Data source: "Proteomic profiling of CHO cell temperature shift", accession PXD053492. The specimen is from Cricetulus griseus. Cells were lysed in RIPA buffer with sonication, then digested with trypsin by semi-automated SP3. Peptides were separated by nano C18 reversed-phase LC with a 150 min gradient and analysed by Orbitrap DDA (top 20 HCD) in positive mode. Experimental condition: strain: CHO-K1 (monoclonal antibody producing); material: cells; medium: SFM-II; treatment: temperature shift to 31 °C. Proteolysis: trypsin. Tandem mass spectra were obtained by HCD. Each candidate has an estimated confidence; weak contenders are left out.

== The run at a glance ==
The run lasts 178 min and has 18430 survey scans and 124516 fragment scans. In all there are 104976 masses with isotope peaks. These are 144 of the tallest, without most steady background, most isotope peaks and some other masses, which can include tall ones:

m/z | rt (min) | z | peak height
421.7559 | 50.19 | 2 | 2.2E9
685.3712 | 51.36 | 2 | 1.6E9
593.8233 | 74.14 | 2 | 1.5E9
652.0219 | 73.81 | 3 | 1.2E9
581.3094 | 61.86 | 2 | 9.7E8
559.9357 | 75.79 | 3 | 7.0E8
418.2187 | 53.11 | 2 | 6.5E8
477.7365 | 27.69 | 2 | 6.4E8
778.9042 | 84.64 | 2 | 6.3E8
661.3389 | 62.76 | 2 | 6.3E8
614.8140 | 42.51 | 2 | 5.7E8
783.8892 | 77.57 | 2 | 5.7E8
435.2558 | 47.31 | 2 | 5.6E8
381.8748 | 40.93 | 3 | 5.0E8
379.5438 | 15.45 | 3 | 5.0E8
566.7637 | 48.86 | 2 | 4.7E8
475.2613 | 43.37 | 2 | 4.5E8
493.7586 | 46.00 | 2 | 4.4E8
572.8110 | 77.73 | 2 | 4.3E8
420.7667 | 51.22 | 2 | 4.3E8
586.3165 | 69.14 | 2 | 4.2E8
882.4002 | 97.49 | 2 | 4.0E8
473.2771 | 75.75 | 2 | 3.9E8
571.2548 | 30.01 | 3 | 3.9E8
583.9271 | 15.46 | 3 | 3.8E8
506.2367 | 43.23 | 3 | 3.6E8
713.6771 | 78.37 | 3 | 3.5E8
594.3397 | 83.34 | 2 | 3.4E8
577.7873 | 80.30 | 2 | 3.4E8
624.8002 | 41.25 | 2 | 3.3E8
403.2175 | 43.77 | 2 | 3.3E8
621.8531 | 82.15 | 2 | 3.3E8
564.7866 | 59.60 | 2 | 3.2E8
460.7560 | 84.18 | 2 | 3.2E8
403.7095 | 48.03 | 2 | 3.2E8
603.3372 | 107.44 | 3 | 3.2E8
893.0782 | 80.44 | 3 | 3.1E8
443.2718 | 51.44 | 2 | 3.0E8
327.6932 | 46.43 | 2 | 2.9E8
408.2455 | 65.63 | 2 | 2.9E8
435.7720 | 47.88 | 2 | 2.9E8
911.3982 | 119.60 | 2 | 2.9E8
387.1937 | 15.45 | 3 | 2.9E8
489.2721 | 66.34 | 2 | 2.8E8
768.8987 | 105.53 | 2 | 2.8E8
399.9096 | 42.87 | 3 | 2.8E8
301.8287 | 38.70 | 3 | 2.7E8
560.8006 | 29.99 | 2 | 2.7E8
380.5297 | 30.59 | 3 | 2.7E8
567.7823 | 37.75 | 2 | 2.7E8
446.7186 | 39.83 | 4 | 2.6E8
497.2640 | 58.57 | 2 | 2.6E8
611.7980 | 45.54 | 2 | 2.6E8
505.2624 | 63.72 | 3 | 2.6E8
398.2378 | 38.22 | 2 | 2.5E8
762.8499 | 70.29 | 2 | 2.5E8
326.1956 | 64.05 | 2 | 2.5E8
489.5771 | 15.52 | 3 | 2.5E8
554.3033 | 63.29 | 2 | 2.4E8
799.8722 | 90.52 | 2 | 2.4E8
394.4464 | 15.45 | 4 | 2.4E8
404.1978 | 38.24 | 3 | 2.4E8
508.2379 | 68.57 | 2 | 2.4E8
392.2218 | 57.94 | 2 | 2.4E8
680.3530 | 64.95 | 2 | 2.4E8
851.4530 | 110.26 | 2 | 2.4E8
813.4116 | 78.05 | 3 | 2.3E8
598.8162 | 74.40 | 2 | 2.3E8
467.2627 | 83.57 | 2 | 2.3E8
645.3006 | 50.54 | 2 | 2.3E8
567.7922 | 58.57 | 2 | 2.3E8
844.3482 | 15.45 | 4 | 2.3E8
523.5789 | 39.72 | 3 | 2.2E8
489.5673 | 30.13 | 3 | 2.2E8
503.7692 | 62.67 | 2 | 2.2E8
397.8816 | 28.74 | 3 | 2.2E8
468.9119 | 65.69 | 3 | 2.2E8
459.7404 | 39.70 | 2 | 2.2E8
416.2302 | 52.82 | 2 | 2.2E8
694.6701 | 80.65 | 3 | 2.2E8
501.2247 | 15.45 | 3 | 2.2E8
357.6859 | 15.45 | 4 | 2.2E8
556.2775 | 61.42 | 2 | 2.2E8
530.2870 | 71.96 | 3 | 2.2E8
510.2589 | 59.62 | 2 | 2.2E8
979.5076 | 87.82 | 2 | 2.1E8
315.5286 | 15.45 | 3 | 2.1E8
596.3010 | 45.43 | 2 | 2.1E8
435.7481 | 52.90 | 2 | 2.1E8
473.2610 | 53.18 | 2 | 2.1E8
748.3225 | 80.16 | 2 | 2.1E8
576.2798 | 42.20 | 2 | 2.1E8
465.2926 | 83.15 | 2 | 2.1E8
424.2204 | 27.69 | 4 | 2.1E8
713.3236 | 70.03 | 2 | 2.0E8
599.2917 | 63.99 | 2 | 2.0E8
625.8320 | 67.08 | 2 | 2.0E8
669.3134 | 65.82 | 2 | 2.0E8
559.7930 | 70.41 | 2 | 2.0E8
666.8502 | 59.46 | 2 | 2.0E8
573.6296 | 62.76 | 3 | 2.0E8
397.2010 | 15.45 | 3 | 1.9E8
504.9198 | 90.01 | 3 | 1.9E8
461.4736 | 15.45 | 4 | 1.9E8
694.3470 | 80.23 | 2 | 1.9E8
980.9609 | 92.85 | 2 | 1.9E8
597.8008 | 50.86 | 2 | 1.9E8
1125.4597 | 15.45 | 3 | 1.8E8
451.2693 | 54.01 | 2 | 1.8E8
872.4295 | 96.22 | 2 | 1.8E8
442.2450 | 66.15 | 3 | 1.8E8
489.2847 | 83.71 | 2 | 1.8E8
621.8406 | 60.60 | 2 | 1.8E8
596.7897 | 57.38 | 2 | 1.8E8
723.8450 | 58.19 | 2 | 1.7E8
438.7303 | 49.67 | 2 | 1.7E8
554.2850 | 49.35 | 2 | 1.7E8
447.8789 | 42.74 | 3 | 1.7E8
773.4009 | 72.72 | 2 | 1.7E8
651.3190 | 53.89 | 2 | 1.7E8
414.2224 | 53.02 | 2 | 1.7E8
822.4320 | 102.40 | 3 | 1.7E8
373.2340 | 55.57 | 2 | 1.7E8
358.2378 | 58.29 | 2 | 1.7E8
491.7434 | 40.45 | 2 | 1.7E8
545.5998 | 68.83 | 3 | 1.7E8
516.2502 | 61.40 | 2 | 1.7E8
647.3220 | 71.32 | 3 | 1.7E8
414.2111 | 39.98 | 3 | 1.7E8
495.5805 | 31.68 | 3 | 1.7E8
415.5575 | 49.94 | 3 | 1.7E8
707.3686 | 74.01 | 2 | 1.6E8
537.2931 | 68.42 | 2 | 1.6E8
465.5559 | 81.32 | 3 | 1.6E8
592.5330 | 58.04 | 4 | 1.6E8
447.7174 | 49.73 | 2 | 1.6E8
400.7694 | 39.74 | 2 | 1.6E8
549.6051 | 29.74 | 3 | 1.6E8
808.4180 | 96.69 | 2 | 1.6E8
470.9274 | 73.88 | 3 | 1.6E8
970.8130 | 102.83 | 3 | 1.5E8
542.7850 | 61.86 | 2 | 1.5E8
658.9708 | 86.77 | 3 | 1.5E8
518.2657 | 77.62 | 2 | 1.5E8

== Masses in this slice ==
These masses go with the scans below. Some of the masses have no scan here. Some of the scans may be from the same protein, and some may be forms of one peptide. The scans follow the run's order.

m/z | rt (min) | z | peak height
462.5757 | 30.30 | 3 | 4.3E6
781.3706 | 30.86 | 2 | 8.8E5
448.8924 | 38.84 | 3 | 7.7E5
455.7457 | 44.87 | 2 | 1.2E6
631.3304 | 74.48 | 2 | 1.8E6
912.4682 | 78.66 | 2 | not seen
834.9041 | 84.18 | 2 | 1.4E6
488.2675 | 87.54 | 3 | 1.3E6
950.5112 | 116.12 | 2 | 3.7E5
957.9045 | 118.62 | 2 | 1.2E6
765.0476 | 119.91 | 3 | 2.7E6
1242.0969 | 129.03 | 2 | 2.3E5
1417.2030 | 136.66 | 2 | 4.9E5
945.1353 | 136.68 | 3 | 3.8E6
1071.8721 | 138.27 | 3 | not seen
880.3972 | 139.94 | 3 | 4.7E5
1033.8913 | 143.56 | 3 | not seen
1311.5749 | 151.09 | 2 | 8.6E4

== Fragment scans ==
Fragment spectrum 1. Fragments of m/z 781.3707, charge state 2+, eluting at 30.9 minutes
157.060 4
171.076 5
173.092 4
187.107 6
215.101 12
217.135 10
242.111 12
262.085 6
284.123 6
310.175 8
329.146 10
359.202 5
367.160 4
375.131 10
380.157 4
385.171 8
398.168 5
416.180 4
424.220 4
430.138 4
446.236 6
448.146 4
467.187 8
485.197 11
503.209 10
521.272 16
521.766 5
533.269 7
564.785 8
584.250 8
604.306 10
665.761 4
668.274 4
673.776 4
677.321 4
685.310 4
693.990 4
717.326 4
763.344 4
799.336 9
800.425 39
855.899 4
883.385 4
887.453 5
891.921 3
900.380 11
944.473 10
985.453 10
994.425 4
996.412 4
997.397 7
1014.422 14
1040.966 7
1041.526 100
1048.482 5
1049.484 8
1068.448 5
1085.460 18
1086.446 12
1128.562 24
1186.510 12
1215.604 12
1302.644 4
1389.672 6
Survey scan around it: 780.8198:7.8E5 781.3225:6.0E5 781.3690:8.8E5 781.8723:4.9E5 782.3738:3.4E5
Potential peptides:
#1 ATSSSSPGSPVASSPSR, 99%
Source protein: Golgi-specific brefeldin A-resistance guanine nucleotide exchange factor 1 (GBF1, Q9R1D7)
Fragment assignments: 173.092 (b2), 242.111 (b3-H2O), 329.146 (b4-H2O), 359.202 (y3), 416.180 (b5-H2O), 446.236 (y4), 503.209 (b6-H2O), 521.272 (y11²⁺), 533.269 (y5), 564.785 (y12²⁺), 604.306 (y6), 800.425 (y8), 887.453 (y9), 944.473 (y10), 1041.526 (y11), 1128.562 (y12), 1215.604 (y13), 1302.644 (y14), 1389.672 (y15)

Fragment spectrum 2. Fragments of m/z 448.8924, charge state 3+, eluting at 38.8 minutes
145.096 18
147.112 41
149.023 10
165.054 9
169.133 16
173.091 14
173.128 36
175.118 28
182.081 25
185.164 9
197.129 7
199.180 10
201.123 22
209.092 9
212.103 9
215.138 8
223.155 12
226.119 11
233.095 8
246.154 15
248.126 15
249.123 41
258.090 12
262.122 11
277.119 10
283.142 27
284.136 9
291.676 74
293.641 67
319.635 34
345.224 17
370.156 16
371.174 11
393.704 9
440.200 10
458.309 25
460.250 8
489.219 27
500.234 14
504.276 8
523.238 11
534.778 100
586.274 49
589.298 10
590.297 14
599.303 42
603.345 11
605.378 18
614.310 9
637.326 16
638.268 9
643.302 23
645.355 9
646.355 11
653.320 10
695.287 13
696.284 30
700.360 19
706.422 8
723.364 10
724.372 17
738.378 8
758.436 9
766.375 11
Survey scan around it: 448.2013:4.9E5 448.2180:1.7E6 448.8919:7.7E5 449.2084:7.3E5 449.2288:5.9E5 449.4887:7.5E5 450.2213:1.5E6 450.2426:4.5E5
Potential peptides:
#1 FEGNLSDGPRPR, 90%
Source protein: YLP motif-containing protein 1 (Ylpm1, A0A8C2M6C3)
Fragment assignments: 175.118 (y1), 249.123 (a2), 277.119 (b2), 291.676 (y5²⁺), 534.778 (y10²⁺), 590.297 (y11-H2O²⁺), 599.303 (y11²⁺)
Likely also present: NRDHDTFLAVR, charge 3, m/z 448.56; its peaks: 345.224 (y3), 458.309 (y4), 523.238 (b4), 605.378 (y5), 706.422 (y6)

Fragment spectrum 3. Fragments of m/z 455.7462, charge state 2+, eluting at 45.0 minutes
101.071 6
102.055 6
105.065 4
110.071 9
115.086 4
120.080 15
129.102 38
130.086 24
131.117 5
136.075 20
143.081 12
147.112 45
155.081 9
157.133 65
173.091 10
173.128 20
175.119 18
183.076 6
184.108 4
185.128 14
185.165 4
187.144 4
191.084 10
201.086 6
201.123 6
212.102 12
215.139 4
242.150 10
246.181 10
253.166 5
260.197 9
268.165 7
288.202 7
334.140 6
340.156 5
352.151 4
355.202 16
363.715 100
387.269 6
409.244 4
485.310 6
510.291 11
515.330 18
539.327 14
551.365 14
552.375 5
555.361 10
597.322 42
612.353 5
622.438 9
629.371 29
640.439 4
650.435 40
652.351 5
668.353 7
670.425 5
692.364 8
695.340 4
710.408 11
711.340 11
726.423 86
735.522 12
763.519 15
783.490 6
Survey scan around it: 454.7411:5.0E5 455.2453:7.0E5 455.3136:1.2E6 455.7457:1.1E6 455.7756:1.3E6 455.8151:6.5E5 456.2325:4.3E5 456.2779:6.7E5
Potential peptides:
#1 EAISTYVK, 99%
Source protein: Protein SCO1 homolog, mitochondrial isoform X2 (LOC100770124, A0A3L7GMK4)
Fragment assignments: 102.055 (a1), 129.102 (y1-H2O), 130.086 (y1-NH3), 136.075 (immonium Y), 147.112 (y1), 173.091 (a2), 183.076 (b2-H2O), 201.086 (b2), 246.181 (y2), 334.140 (internal STY-H2O), 352.151 (internal STY), 409.244 (y3), 510.291 (y4), 597.322 (y5), 710.408 (y6)

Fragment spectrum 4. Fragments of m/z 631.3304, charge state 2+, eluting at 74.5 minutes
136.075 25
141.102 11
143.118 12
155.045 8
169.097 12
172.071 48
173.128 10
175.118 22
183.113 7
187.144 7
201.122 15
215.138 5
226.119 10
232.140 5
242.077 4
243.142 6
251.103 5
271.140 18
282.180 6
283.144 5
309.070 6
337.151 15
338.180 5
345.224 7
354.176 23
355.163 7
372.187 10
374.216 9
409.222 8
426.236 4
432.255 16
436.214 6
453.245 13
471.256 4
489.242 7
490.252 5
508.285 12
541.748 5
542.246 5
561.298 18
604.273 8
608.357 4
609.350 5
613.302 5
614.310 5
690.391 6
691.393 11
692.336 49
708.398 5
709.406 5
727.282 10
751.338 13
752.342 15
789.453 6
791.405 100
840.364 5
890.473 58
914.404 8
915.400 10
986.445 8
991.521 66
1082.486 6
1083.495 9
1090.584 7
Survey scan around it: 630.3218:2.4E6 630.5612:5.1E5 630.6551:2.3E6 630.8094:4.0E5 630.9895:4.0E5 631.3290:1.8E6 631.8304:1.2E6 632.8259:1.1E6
Potential peptides:
#1 GNVTVVMESIGR, 99%
Source protein: Complex I assembly factor ACAD9, mitochondrial (Acad9, A0A061IML4)
Fragment assignments: 155.045 (b2-NH3), 172.071 (b2), 173.128 (internal VT-CO), 175.118 (y1), 183.113 (internal VT-H2O), 201.122 (internal VT), 232.140 (y2), 243.142 (a3), 271.140 (b3), 345.224 (y3), 354.176 (b4-H2O), 355.163 (b4-NH3), 372.187 (b4), 432.255 (y4), 453.245 (b5-H2O), 471.256 (b5), 561.298 (y5), 692.336 (y6), 791.405 (y7), 890.473 (y8), 991.521 (y9), 1090.584 (y10)

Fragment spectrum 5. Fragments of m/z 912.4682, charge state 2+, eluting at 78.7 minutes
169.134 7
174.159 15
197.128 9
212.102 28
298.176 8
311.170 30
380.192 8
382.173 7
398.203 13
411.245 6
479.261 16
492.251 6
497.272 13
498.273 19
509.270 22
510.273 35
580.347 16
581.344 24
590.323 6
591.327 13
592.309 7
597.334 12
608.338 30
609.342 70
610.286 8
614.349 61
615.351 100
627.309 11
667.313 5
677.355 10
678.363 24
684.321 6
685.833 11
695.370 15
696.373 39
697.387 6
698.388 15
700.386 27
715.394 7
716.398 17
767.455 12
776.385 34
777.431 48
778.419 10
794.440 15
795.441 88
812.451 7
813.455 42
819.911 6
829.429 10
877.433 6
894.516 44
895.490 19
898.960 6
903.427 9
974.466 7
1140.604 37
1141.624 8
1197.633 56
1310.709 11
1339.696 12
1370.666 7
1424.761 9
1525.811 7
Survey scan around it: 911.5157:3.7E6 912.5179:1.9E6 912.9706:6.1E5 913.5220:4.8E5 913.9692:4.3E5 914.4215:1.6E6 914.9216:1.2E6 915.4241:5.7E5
Potential peptides:
#1 NPSTNLGPTLEPEEVVK, 99%
Source protein: Estradiol 17-beta-dehydrogenase 11 (Hsd17b11, A0A3L7INX4)
Fragment assignments: 212.102 (b2), 382.173 (b4-H2O), 610.286 (b6-NH3), 627.309 (b6), 700.386 (y6), 829.429 (y7), 1140.604 (y10), 1197.633 (y11), 1310.709 (y12), 1424.761 (y13), 1525.811 (y14)

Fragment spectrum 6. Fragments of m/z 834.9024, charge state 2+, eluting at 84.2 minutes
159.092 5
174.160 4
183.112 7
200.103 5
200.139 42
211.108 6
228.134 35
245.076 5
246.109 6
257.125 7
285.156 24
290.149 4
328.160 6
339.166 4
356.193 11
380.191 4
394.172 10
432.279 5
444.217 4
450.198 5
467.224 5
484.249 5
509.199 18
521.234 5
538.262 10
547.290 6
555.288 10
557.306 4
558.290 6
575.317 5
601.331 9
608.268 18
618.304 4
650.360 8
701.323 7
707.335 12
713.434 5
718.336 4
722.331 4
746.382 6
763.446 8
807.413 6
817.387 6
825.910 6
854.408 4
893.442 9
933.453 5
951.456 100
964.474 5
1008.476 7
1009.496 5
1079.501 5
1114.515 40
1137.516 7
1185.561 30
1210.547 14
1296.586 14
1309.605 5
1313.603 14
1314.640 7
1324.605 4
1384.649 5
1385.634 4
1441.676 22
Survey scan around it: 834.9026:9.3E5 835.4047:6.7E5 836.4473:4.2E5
Potential peptides:
#1 NLGAQAYPFVVDC(cam)SK, 99%
Source protein: Estradiol 17-beta-dehydrogenase 11 (Hsd17b11, A0A3L7INX4)
Fragment assignments: 200.103 (internal AQ), 200.139 (a2), 211.108 (b2-NH3), 228.134 (b2), 257.125 (internal GAQ), 285.156 (b3), 328.160 (internal GAQA), 339.166 (b4-NH3), 356.193 (b4), 394.172 (y3), 467.224 (b5-NH3), 484.249 (b5), 509.199 (y4), 538.262 (b6-NH3), 555.288 (b6), 558.290 (internal PFVVD), 608.268 (y5), 701.323 (b7-NH3), 707.335 (y6), 825.910 (precursor-H2O²⁺), 854.408 (y7), 933.453 (y8-H2O), 951.456 (y8), 1114.515 (y9), 1185.561 (y10), 1296.586 (y11-NH3), 1313.603 (y11), 1384.649 (y12), 1441.676 (y13)

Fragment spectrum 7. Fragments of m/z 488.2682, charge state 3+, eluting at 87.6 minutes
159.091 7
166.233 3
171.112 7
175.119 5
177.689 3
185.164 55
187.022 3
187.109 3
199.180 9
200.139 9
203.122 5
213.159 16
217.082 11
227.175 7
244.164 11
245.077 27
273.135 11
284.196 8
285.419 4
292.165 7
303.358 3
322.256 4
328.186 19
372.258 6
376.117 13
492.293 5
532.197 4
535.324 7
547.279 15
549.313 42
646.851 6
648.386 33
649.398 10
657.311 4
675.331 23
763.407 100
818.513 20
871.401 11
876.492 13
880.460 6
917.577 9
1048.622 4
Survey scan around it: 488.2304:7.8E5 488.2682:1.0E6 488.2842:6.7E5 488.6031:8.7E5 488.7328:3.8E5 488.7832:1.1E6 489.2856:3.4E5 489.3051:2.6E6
Potential peptides:
#1 GIDEMVGIIYKPK, 90%
Source protein: U5 small nuclear ribonucleoprotein 200 kDa helicase (Snrnp200, A0A8C2MWE0)
Fragment assignments: 171.112 (b2), 244.164 (y2), 372.258 (y3), 535.324 (y4), 646.851 (y11²⁺), 818.513 (y7), 917.577 (y8), 1048.622 (y9)

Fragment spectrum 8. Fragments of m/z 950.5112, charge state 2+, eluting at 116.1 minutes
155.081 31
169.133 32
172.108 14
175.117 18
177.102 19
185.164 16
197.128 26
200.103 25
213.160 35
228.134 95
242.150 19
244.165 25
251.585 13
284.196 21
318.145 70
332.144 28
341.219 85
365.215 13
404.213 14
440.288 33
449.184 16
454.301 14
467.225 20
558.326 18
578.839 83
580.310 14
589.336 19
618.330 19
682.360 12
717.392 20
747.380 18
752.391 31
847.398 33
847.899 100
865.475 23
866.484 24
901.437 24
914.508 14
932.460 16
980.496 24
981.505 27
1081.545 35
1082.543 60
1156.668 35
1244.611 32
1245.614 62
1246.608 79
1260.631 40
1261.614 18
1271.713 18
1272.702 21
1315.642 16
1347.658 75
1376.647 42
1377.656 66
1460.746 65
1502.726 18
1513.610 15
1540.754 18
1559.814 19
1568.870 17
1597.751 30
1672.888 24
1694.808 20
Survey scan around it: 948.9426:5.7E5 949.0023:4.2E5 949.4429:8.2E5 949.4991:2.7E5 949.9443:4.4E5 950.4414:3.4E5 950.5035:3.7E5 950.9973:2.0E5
Potential peptides:
#1 VQLVLSGEDVLETLQEK, 90%
Source protein: Glutamate--cysteine ligase (Gclc, A0A9J7FTX9)
Fragment assignments: 228.134 (b2), 341.219 (b3), 404.213 (y3), 440.288 (b4), 454.301 (internal QLVL), 747.380 (y6), 1260.631 (y11), 1347.658 (y12), 1460.746 (y13), 1559.814 (y14), 1672.888 (y15)
Likely also present: GFPGYMYTDLATIYER, charge 2, m/z 948.94; its peaks: 175.117 (y1), 467.225 (y3), 580.310 (y4), 752.391 (y6), 865.475 (y7), 1081.545 (y9), 1244.611 (y10)

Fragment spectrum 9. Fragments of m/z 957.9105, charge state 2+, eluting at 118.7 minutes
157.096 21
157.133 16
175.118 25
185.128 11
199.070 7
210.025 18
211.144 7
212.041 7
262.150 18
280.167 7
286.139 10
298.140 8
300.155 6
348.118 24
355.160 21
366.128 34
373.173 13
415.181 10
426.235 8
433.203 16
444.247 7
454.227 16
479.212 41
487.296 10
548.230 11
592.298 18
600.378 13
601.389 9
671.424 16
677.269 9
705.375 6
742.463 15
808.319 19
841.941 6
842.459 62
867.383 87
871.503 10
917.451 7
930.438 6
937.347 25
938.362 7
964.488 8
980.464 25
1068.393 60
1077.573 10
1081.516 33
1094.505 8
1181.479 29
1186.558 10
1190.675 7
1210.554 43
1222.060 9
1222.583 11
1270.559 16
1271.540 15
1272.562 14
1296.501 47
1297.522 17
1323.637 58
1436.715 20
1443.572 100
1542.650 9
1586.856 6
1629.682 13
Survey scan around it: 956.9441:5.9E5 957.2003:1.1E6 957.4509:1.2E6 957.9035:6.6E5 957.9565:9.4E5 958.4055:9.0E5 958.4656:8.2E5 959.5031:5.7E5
Potential peptides:
#1 GVESVFDIMEMEDEER, 90%
Source protein: U5 small nuclear ribonucleoprotein 200 kDa helicase (Snrnp200, A0A8C2MWE0)
Fragment assignments: 157.096 (b2), 175.118 (y1), 286.139 (b3), 355.160 (b4-H2O), 373.173 (b4), 433.203 (y3), 454.227 (b5-H2O), 548.230 (y4), 677.269 (y5), 808.319 (y6), 937.347 (y7), 1068.393 (y8), 1181.479 (y9), 1296.501 (y10), 1443.572 (y11), 1542.650 (y12), 1629.682 (y13)

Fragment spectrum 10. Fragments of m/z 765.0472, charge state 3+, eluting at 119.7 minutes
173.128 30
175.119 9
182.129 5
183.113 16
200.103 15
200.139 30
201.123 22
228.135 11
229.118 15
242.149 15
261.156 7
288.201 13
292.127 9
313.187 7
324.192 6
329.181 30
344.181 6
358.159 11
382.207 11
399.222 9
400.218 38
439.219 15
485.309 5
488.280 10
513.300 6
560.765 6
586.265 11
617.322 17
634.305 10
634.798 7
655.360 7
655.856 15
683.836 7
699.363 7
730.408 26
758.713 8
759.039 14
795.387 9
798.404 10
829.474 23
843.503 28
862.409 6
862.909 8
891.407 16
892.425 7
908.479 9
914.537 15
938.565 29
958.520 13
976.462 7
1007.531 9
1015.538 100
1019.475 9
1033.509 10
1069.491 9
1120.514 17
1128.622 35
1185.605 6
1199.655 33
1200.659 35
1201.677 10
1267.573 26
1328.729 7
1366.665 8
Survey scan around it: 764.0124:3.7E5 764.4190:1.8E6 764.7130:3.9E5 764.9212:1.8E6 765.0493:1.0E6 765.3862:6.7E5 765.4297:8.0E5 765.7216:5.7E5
Potential peptides:
#1 QVLDLEDLVFTQGSHFMANK picked at isotope +1, 90%
Source protein: U5 small nuclear ribonucleoprotein 200 kDa helicase (Snrnp200, A0A8C2MWE0)
Fragment assignments: 200.139 (a2), 228.135 (b2), 261.156 (y2), 324.192 (b3-NH3), 358.159 (internal DLE), 439.219 (b4-NH3), 560.765 (y10²⁺), 634.305 (y11²⁺), 683.836 (y12²⁺), 758.713 (precursor-H2O³⁺), 759.039 (precursor-NH3³⁺), 795.387 (b7-H2O), 862.409 (y15²⁺), 862.909 (y15²⁺ isotope), 891.407 (y8), 908.479 (b8-H2O), 976.462 (y17²⁺), 1007.531 (b9-H2O), 1019.475 (y9), 1120.514 (y10), 1267.573 (y11), 1366.665 (y12)

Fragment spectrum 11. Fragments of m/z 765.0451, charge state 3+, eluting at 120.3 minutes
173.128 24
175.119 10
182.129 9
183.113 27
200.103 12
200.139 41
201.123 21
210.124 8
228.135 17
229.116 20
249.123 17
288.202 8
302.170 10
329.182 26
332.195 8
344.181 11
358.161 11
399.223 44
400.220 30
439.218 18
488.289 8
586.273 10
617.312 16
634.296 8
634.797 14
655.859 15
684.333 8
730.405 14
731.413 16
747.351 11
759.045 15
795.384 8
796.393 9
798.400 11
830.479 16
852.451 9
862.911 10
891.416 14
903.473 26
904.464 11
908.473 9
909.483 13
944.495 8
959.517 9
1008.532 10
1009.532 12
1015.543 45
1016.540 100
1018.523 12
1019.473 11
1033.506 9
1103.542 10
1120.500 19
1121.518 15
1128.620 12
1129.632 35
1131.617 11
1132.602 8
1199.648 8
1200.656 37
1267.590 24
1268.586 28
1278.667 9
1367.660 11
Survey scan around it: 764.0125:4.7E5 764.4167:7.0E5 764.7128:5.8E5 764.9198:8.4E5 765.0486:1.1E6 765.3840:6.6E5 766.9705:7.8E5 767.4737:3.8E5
Potential peptides:
#1 QVLDLEDLVFTQ(deam)GSHFMANK, 80%
Source protein: U5 small nuclear ribonucleoprotein 200 kDa helicase (Snrnp200, A0A8C2MWE0), if the peptide is right
Fragment assignments: 200.139 (a2), 210.124 (b2-H2O), 228.135 (b2), 332.195 (y3), 439.218 (b4-NH3), 634.797 (y11²⁺), 684.333 (y12²⁺), 759.045 (precursor-H2O³⁺), 795.384 (b7-H2O), 796.393 (b7-NH3), 798.400 (y14²⁺), 862.911 (y15²⁺), 891.416 (y8), 908.473 (b8-H2O), 909.483 (b8-NH3), 1008.532 (b9-NH3), 1009.532 (b9-NH3 isotope), 1033.506 (y18²⁺), 1121.518 (y10), 1268.586 (y11), 1367.660 (y12)

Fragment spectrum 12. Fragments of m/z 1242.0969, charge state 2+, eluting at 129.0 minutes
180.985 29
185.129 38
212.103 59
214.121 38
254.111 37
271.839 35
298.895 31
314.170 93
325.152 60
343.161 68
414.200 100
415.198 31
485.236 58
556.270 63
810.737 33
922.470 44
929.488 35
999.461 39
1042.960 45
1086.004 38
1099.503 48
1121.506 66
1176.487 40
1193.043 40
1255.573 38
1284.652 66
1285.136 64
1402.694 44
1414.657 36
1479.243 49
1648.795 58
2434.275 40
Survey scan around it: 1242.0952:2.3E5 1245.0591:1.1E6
Potential peptides: no reliable match

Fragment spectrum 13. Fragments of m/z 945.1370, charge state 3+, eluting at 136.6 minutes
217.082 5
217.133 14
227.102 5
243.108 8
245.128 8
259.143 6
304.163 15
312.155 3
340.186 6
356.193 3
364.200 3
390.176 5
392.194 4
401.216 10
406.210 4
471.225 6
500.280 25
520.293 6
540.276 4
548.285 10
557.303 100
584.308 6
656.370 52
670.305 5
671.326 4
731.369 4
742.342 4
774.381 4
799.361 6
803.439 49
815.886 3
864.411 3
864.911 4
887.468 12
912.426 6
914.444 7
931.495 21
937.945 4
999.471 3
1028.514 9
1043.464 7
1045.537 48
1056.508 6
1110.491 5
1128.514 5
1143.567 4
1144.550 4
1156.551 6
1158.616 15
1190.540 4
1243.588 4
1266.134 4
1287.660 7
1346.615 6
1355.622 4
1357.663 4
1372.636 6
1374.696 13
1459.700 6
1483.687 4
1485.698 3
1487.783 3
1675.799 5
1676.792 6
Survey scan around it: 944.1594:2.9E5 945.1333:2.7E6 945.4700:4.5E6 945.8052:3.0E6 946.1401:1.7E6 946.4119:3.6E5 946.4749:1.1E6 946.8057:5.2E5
Potential peptides:
#1 GVFPFPEISQDELSEINQFVGPVER, 99%
Source protein: Complex I assembly factor ACAD9, mitochondrial (Acad9, A0A061IML4)
Fragment assignments: 217.082 (internal SE), 217.133 (internal FP-CO), 227.102 (internal PE), 243.108 (internal NQ), 245.128 (internal FP), 304.163 (b3), 340.186 (internal PEI), 356.193 (internal INQ), 390.176 (internal NQF), 392.194 (internal FPF), 401.216 (b4), 471.225 (internal PFPE), 500.280 (y4), 520.293 (a5), 540.276 (y5-NH3), 548.285 (b5), 557.303 (y5), 584.308 (internal PFPEI), 656.370 (y6), 670.305 (internal PEISQD), 774.381 (b7), 803.439 (y7), 887.468 (b8), 931.495 (y8), 1028.514 (y9-NH3), 1045.537 (y9), 1143.567 (y20²⁺), 1158.616 (y10), 1287.660 (y11), 1346.615 (b12), 1357.663 (y12-NH3), 1374.696 (y12), 1459.700 (b13), 1487.783 (y13), 1675.799 (b15), 1676.792 (b15 isotope)

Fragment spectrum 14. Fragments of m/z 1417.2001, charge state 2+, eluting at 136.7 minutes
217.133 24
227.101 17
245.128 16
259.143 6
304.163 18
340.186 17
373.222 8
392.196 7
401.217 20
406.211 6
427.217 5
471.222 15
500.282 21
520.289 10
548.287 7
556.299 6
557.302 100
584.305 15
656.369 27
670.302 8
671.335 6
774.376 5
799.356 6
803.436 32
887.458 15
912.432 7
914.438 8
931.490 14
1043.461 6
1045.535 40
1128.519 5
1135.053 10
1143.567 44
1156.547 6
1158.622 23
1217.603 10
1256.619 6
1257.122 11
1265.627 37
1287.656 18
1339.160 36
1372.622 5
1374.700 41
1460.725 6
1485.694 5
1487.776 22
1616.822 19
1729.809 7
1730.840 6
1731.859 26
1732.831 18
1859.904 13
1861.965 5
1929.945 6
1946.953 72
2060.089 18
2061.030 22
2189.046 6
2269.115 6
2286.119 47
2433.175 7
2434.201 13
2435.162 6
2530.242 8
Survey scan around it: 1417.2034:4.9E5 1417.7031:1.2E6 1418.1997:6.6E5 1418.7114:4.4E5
Same neutral mass as scan 13, at another charge and at about the same time. Shared peaks include that scan's y7, y8, y9, y10, y11, y12, y13 and y20²⁺.
Potential peptides:
#1 GVFPFPEISQDELSEINQFVGPVER, 99%
Source protein: Complex I assembly factor ACAD9, mitochondrial (Acad9, A0A061IML4)
Fragment assignments: 217.133 (internal FP-CO), 227.101 (internal PE), 245.128 (internal FP), 304.163 (b3), 340.186 (internal PEI), 373.222 (a4), 392.196 (internal FPF), 401.217 (b4), 427.217 (internal PEIS), 471.222 (internal PFPE), 500.282 (y4), 520.289 (a5), 548.287 (b5), 557.302 (y5), 584.305 (internal PFPEI), 656.369 (y6), 670.302 (internal PEISQD), 671.335 (internal PFPEIS), 774.376 (b7), 803.436 (y7), 887.458 (b8), 931.490 (y8), 1045.535 (y9), 1135.053 (y20-NH3²⁺), 1143.567 (y20²⁺), 1158.622 (y10), 1217.603 (b11), 1256.619 (y22-H2O²⁺), 1257.122 (y22-NH3²⁺), 1265.627 (y22²⁺), 1287.656 (y11), 1339.160 (y23²⁺), 1374.700 (y12), 1487.776 (y13), 1616.822 (y14), 1731.859 (y15), 1859.904 (y16), 1929.945 (y17-NH3), 1946.953 (y17), 2189.046 (y19), 2269.115 (y20-NH3), 2286.119 (y20), 2433.175 (y21), 2530.242 (b23)

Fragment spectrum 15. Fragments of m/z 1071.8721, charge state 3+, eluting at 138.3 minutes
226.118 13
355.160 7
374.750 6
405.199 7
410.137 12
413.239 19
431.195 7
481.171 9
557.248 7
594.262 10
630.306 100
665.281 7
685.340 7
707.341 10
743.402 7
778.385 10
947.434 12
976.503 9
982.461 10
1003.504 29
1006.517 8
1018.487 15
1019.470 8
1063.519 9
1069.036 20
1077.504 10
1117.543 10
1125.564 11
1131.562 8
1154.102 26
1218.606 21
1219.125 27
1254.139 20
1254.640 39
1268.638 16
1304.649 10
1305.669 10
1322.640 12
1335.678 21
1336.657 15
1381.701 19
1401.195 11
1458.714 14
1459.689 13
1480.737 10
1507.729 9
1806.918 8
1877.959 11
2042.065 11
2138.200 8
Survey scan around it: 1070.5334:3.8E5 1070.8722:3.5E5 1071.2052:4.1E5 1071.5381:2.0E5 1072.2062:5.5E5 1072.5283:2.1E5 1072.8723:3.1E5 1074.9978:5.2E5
Potential peptides:
#1 ALIDMYAEGIADLDEIVLHQPYIPQEEK, 99%
Source protein: Glutathione S-transferase (A0A8C2QK40)
Fragment assignments: 226.118 (internal QP), 355.160 (internal PQE), 405.199 (y3), 410.137 (internal DMY), 413.239 (b4), 630.306 (y5), 707.341 (b6), 743.402 (y6), 778.385 (b7), 1003.504 (y8), 1069.036 (y18²⁺), 1125.564 (y19²⁺), 1131.562 (y9), 1154.102 (y20²⁺), 1218.606 (y21²⁺), 1254.139 (y22²⁺), 1254.640 (y22²⁺ isotope), 1268.638 (y10), 1335.678 (y23²⁺), 1381.701 (y11), 1401.195 (y24²⁺), 1458.714 (y25²⁺)

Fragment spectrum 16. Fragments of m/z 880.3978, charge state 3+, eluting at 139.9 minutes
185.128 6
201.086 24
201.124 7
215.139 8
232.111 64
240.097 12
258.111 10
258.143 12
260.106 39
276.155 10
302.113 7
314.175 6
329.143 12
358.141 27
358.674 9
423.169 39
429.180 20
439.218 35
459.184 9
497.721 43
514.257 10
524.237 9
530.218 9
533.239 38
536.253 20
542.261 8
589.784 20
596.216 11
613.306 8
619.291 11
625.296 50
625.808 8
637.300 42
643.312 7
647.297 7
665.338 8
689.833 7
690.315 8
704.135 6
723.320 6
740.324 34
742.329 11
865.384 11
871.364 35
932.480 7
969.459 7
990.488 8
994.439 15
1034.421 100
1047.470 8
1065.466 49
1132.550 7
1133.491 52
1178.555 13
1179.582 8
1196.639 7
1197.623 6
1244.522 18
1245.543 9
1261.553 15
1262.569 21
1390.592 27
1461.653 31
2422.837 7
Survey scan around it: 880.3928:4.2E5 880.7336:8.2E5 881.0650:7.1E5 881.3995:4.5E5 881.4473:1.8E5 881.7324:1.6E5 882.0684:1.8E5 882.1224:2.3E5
Potential peptides:
#1 C(cam)VYITPMEALAEQVYMDWYEK, 99%
Source protein: U5 small nuclear ribonucleoprotein 200 kDa helicase (Snrnp200, A0A8C2MWE0)
Fragment assignments: 185.128 (internal AL), 201.086 (internal EA), 215.139 (internal IT), 232.111 (a2), 258.143 (y2-H2O), 260.106 (b2), 276.155 (y2), 302.113 (internal DW), 329.143 (internal AEQ), 358.141 (internal PME), 423.169 (b3), 429.180 (internal PMEA), 439.218 (y3), 536.253 (b4), 542.261 (internal PMEAL), 596.216 (internal YMDW), 619.291 (b5-H2O), 625.296 (y4), 637.300 (b5), 740.324 (y5), 871.364 (y6), 994.439 (b8), 1034.421 (y7), 1047.470 (b9-H2O), 1065.466 (b9), 1133.491 (y8), 1178.555 (b10), 1244.522 (y9-NH3), 1261.553 (y9), 1390.592 (y10)

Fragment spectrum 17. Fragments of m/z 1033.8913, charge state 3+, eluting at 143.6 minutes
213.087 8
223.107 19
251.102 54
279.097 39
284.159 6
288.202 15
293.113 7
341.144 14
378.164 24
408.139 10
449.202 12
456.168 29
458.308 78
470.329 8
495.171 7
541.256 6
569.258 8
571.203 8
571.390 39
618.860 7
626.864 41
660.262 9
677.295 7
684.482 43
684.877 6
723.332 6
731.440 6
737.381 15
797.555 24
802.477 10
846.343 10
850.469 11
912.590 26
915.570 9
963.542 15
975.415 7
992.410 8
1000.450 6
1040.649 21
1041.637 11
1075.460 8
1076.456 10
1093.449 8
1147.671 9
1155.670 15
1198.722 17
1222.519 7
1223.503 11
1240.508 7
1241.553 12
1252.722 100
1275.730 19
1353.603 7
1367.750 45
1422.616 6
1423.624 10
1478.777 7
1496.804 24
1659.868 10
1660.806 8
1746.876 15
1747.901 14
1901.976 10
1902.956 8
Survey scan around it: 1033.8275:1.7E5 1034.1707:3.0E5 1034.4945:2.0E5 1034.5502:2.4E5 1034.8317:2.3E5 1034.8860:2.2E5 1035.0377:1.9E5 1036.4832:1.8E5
Potential peptides:
#1 ADVYLVELLYHVEELDPSVLANFPLLK, 60%
Source protein: Glutathione S-transferase (A0A8C2QK40), if the peptide is right
Fragment assignments: 449.202 (b4), 470.329 (y4), 731.440 (y6), 802.477 (y7), 915.570 (y8), 1198.722 (y11), 1901.976 (b16)
Likely also present: DYVANGGWETFLSYEDPDQDILIGLLR, charge 3, m/z 1033.83; its peaks: 279.097 (b2), 288.202 (y2), 378.164 (b3), 458.308 (y4), 571.390 (y5), 797.555 (y7), 912.590 (y8), 992.410 (b9), 1040.649 (y9), 1093.449 (b10), 1155.670 (y10), 1252.722 (y11), 1353.603 (b12), 1367.750 (y12), 1746.876 (y15)

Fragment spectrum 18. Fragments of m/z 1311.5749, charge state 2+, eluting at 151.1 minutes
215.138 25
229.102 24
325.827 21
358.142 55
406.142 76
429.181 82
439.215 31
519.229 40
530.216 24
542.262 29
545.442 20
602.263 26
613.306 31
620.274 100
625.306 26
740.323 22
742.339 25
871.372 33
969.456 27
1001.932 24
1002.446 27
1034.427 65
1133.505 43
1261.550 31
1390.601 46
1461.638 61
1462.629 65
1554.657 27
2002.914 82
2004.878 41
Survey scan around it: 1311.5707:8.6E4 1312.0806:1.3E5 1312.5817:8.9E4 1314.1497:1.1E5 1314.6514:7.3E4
Relative to scan 16, this peptide measures about 17.04 Da lighter. Recurring here: scan 16's y3, y4, y5, y6, y7, y8, y9 and y10. Shifted by that mass: that scan's b3 to 406.142, b4 to 519.229, b5 to 620.274.
Potential peptides:
#1 C(pyrocam)VYITPMEALAEQVYMDWYEK, 70%
Source protein: U5 small nuclear ribonucleoprotein 200 kDa helicase (Snrnp200, A0A8C2MWE0), if the peptide is right
Fragment assignments: 215.138 (internal IT), 229.102 (internal PM), 358.142 (internal PME), 406.142 (b3), 429.181 (internal PMEA), 439.215 (y3), 519.229 (b4), 542.262 (internal PMEAL), 602.263 (b5-H2O), 613.306 (internal PMEALA), 620.274 (b5), 625.306 (y4), 740.323 (y5), 871.372 (y6), 1001.932 (y16²⁺), 1034.427 (y7), 1133.505 (y8), 1261.550 (y9), 1390.601 (y10), 1461.638 (y11), 1462.629 (y11 isotope), 2002.914 (y16)

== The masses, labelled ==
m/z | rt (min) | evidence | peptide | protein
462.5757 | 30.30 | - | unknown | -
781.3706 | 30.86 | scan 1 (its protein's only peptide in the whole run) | ATSSSSPGSPVASSPSR | GBF1 (rests on one peptide)
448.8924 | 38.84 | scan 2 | FEGNLSDGPRPR | Ylpm1
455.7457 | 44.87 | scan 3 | EAISTYVK | Protein SCO1 homolog, mitochondrial isoform X2 (A0A3L7GMK4)
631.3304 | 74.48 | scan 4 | GNVTVVMESIGR | Acad9
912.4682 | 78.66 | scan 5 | NPSTNLGPTLEPEEVVK | Hsd17b11
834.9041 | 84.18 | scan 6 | NLGAQAYPFVVDC(cam)SK | Hsd17b11
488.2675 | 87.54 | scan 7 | GIDEMVGIIYKPK | Snrnp200
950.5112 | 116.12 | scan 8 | VQLVLSGEDVLETLQEK | Gclc
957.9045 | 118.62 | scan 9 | GVESVFDIMEMEDEER | Snrnp200
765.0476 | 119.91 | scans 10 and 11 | QVLDLEDLVFTQGSHFMANK picked at isotope +1 | Snrnp200
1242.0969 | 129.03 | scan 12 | unknown | -
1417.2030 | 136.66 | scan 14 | GVFPFPEISQDELSEINQFVGPVER | Acad9
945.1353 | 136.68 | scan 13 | GVFPFPEISQDELSEINQFVGPVER | Acad9
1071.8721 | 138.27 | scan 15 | ALIDMYAEGIADLDEIVLHQPYIPQEEK | Glutathione S-transferase (A0A8C2QK40)
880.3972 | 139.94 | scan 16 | C(cam)VYITPMEALAEQVYMDWYEK | Snrnp200
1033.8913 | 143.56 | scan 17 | ADVYLVELLYHVEELDPSVLANFPLLK (uncertain) | Glutathione S-transferase (A0A8C2QK40), if the peptide is right
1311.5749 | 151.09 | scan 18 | C(pyrocam)VYITPMEALAEQVYMDWYEK (uncertain) | Snrnp200, if the peptide is right

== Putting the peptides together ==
- Scans 4, 13 and 14: 2 peptides of Complex I assembly factor ACAD9, mitochondrial (Acad9, A0A061IML4). These scans cover residues 59-83 and 465-476 of its 628 residues.
- Scans 5 and 6: 2 peptides of Estradiol 17-beta-dehydrogenase 11 (Hsd17b11, A0A3L7INX4). These scans cover residues 82-96 and 228-244 of its 298 residues.
- Scans 7, 9, 10 and 16: 4 peptides of U5 small nuclear ribonucleoprotein 200 kDa helicase (Snrnp200, A0A8C2MWE0). These scans cover residues 93-105, 407-426, 1376-1396 and 1978-1993 of its 2136 residues. Scans 11 and 18 may belong here too.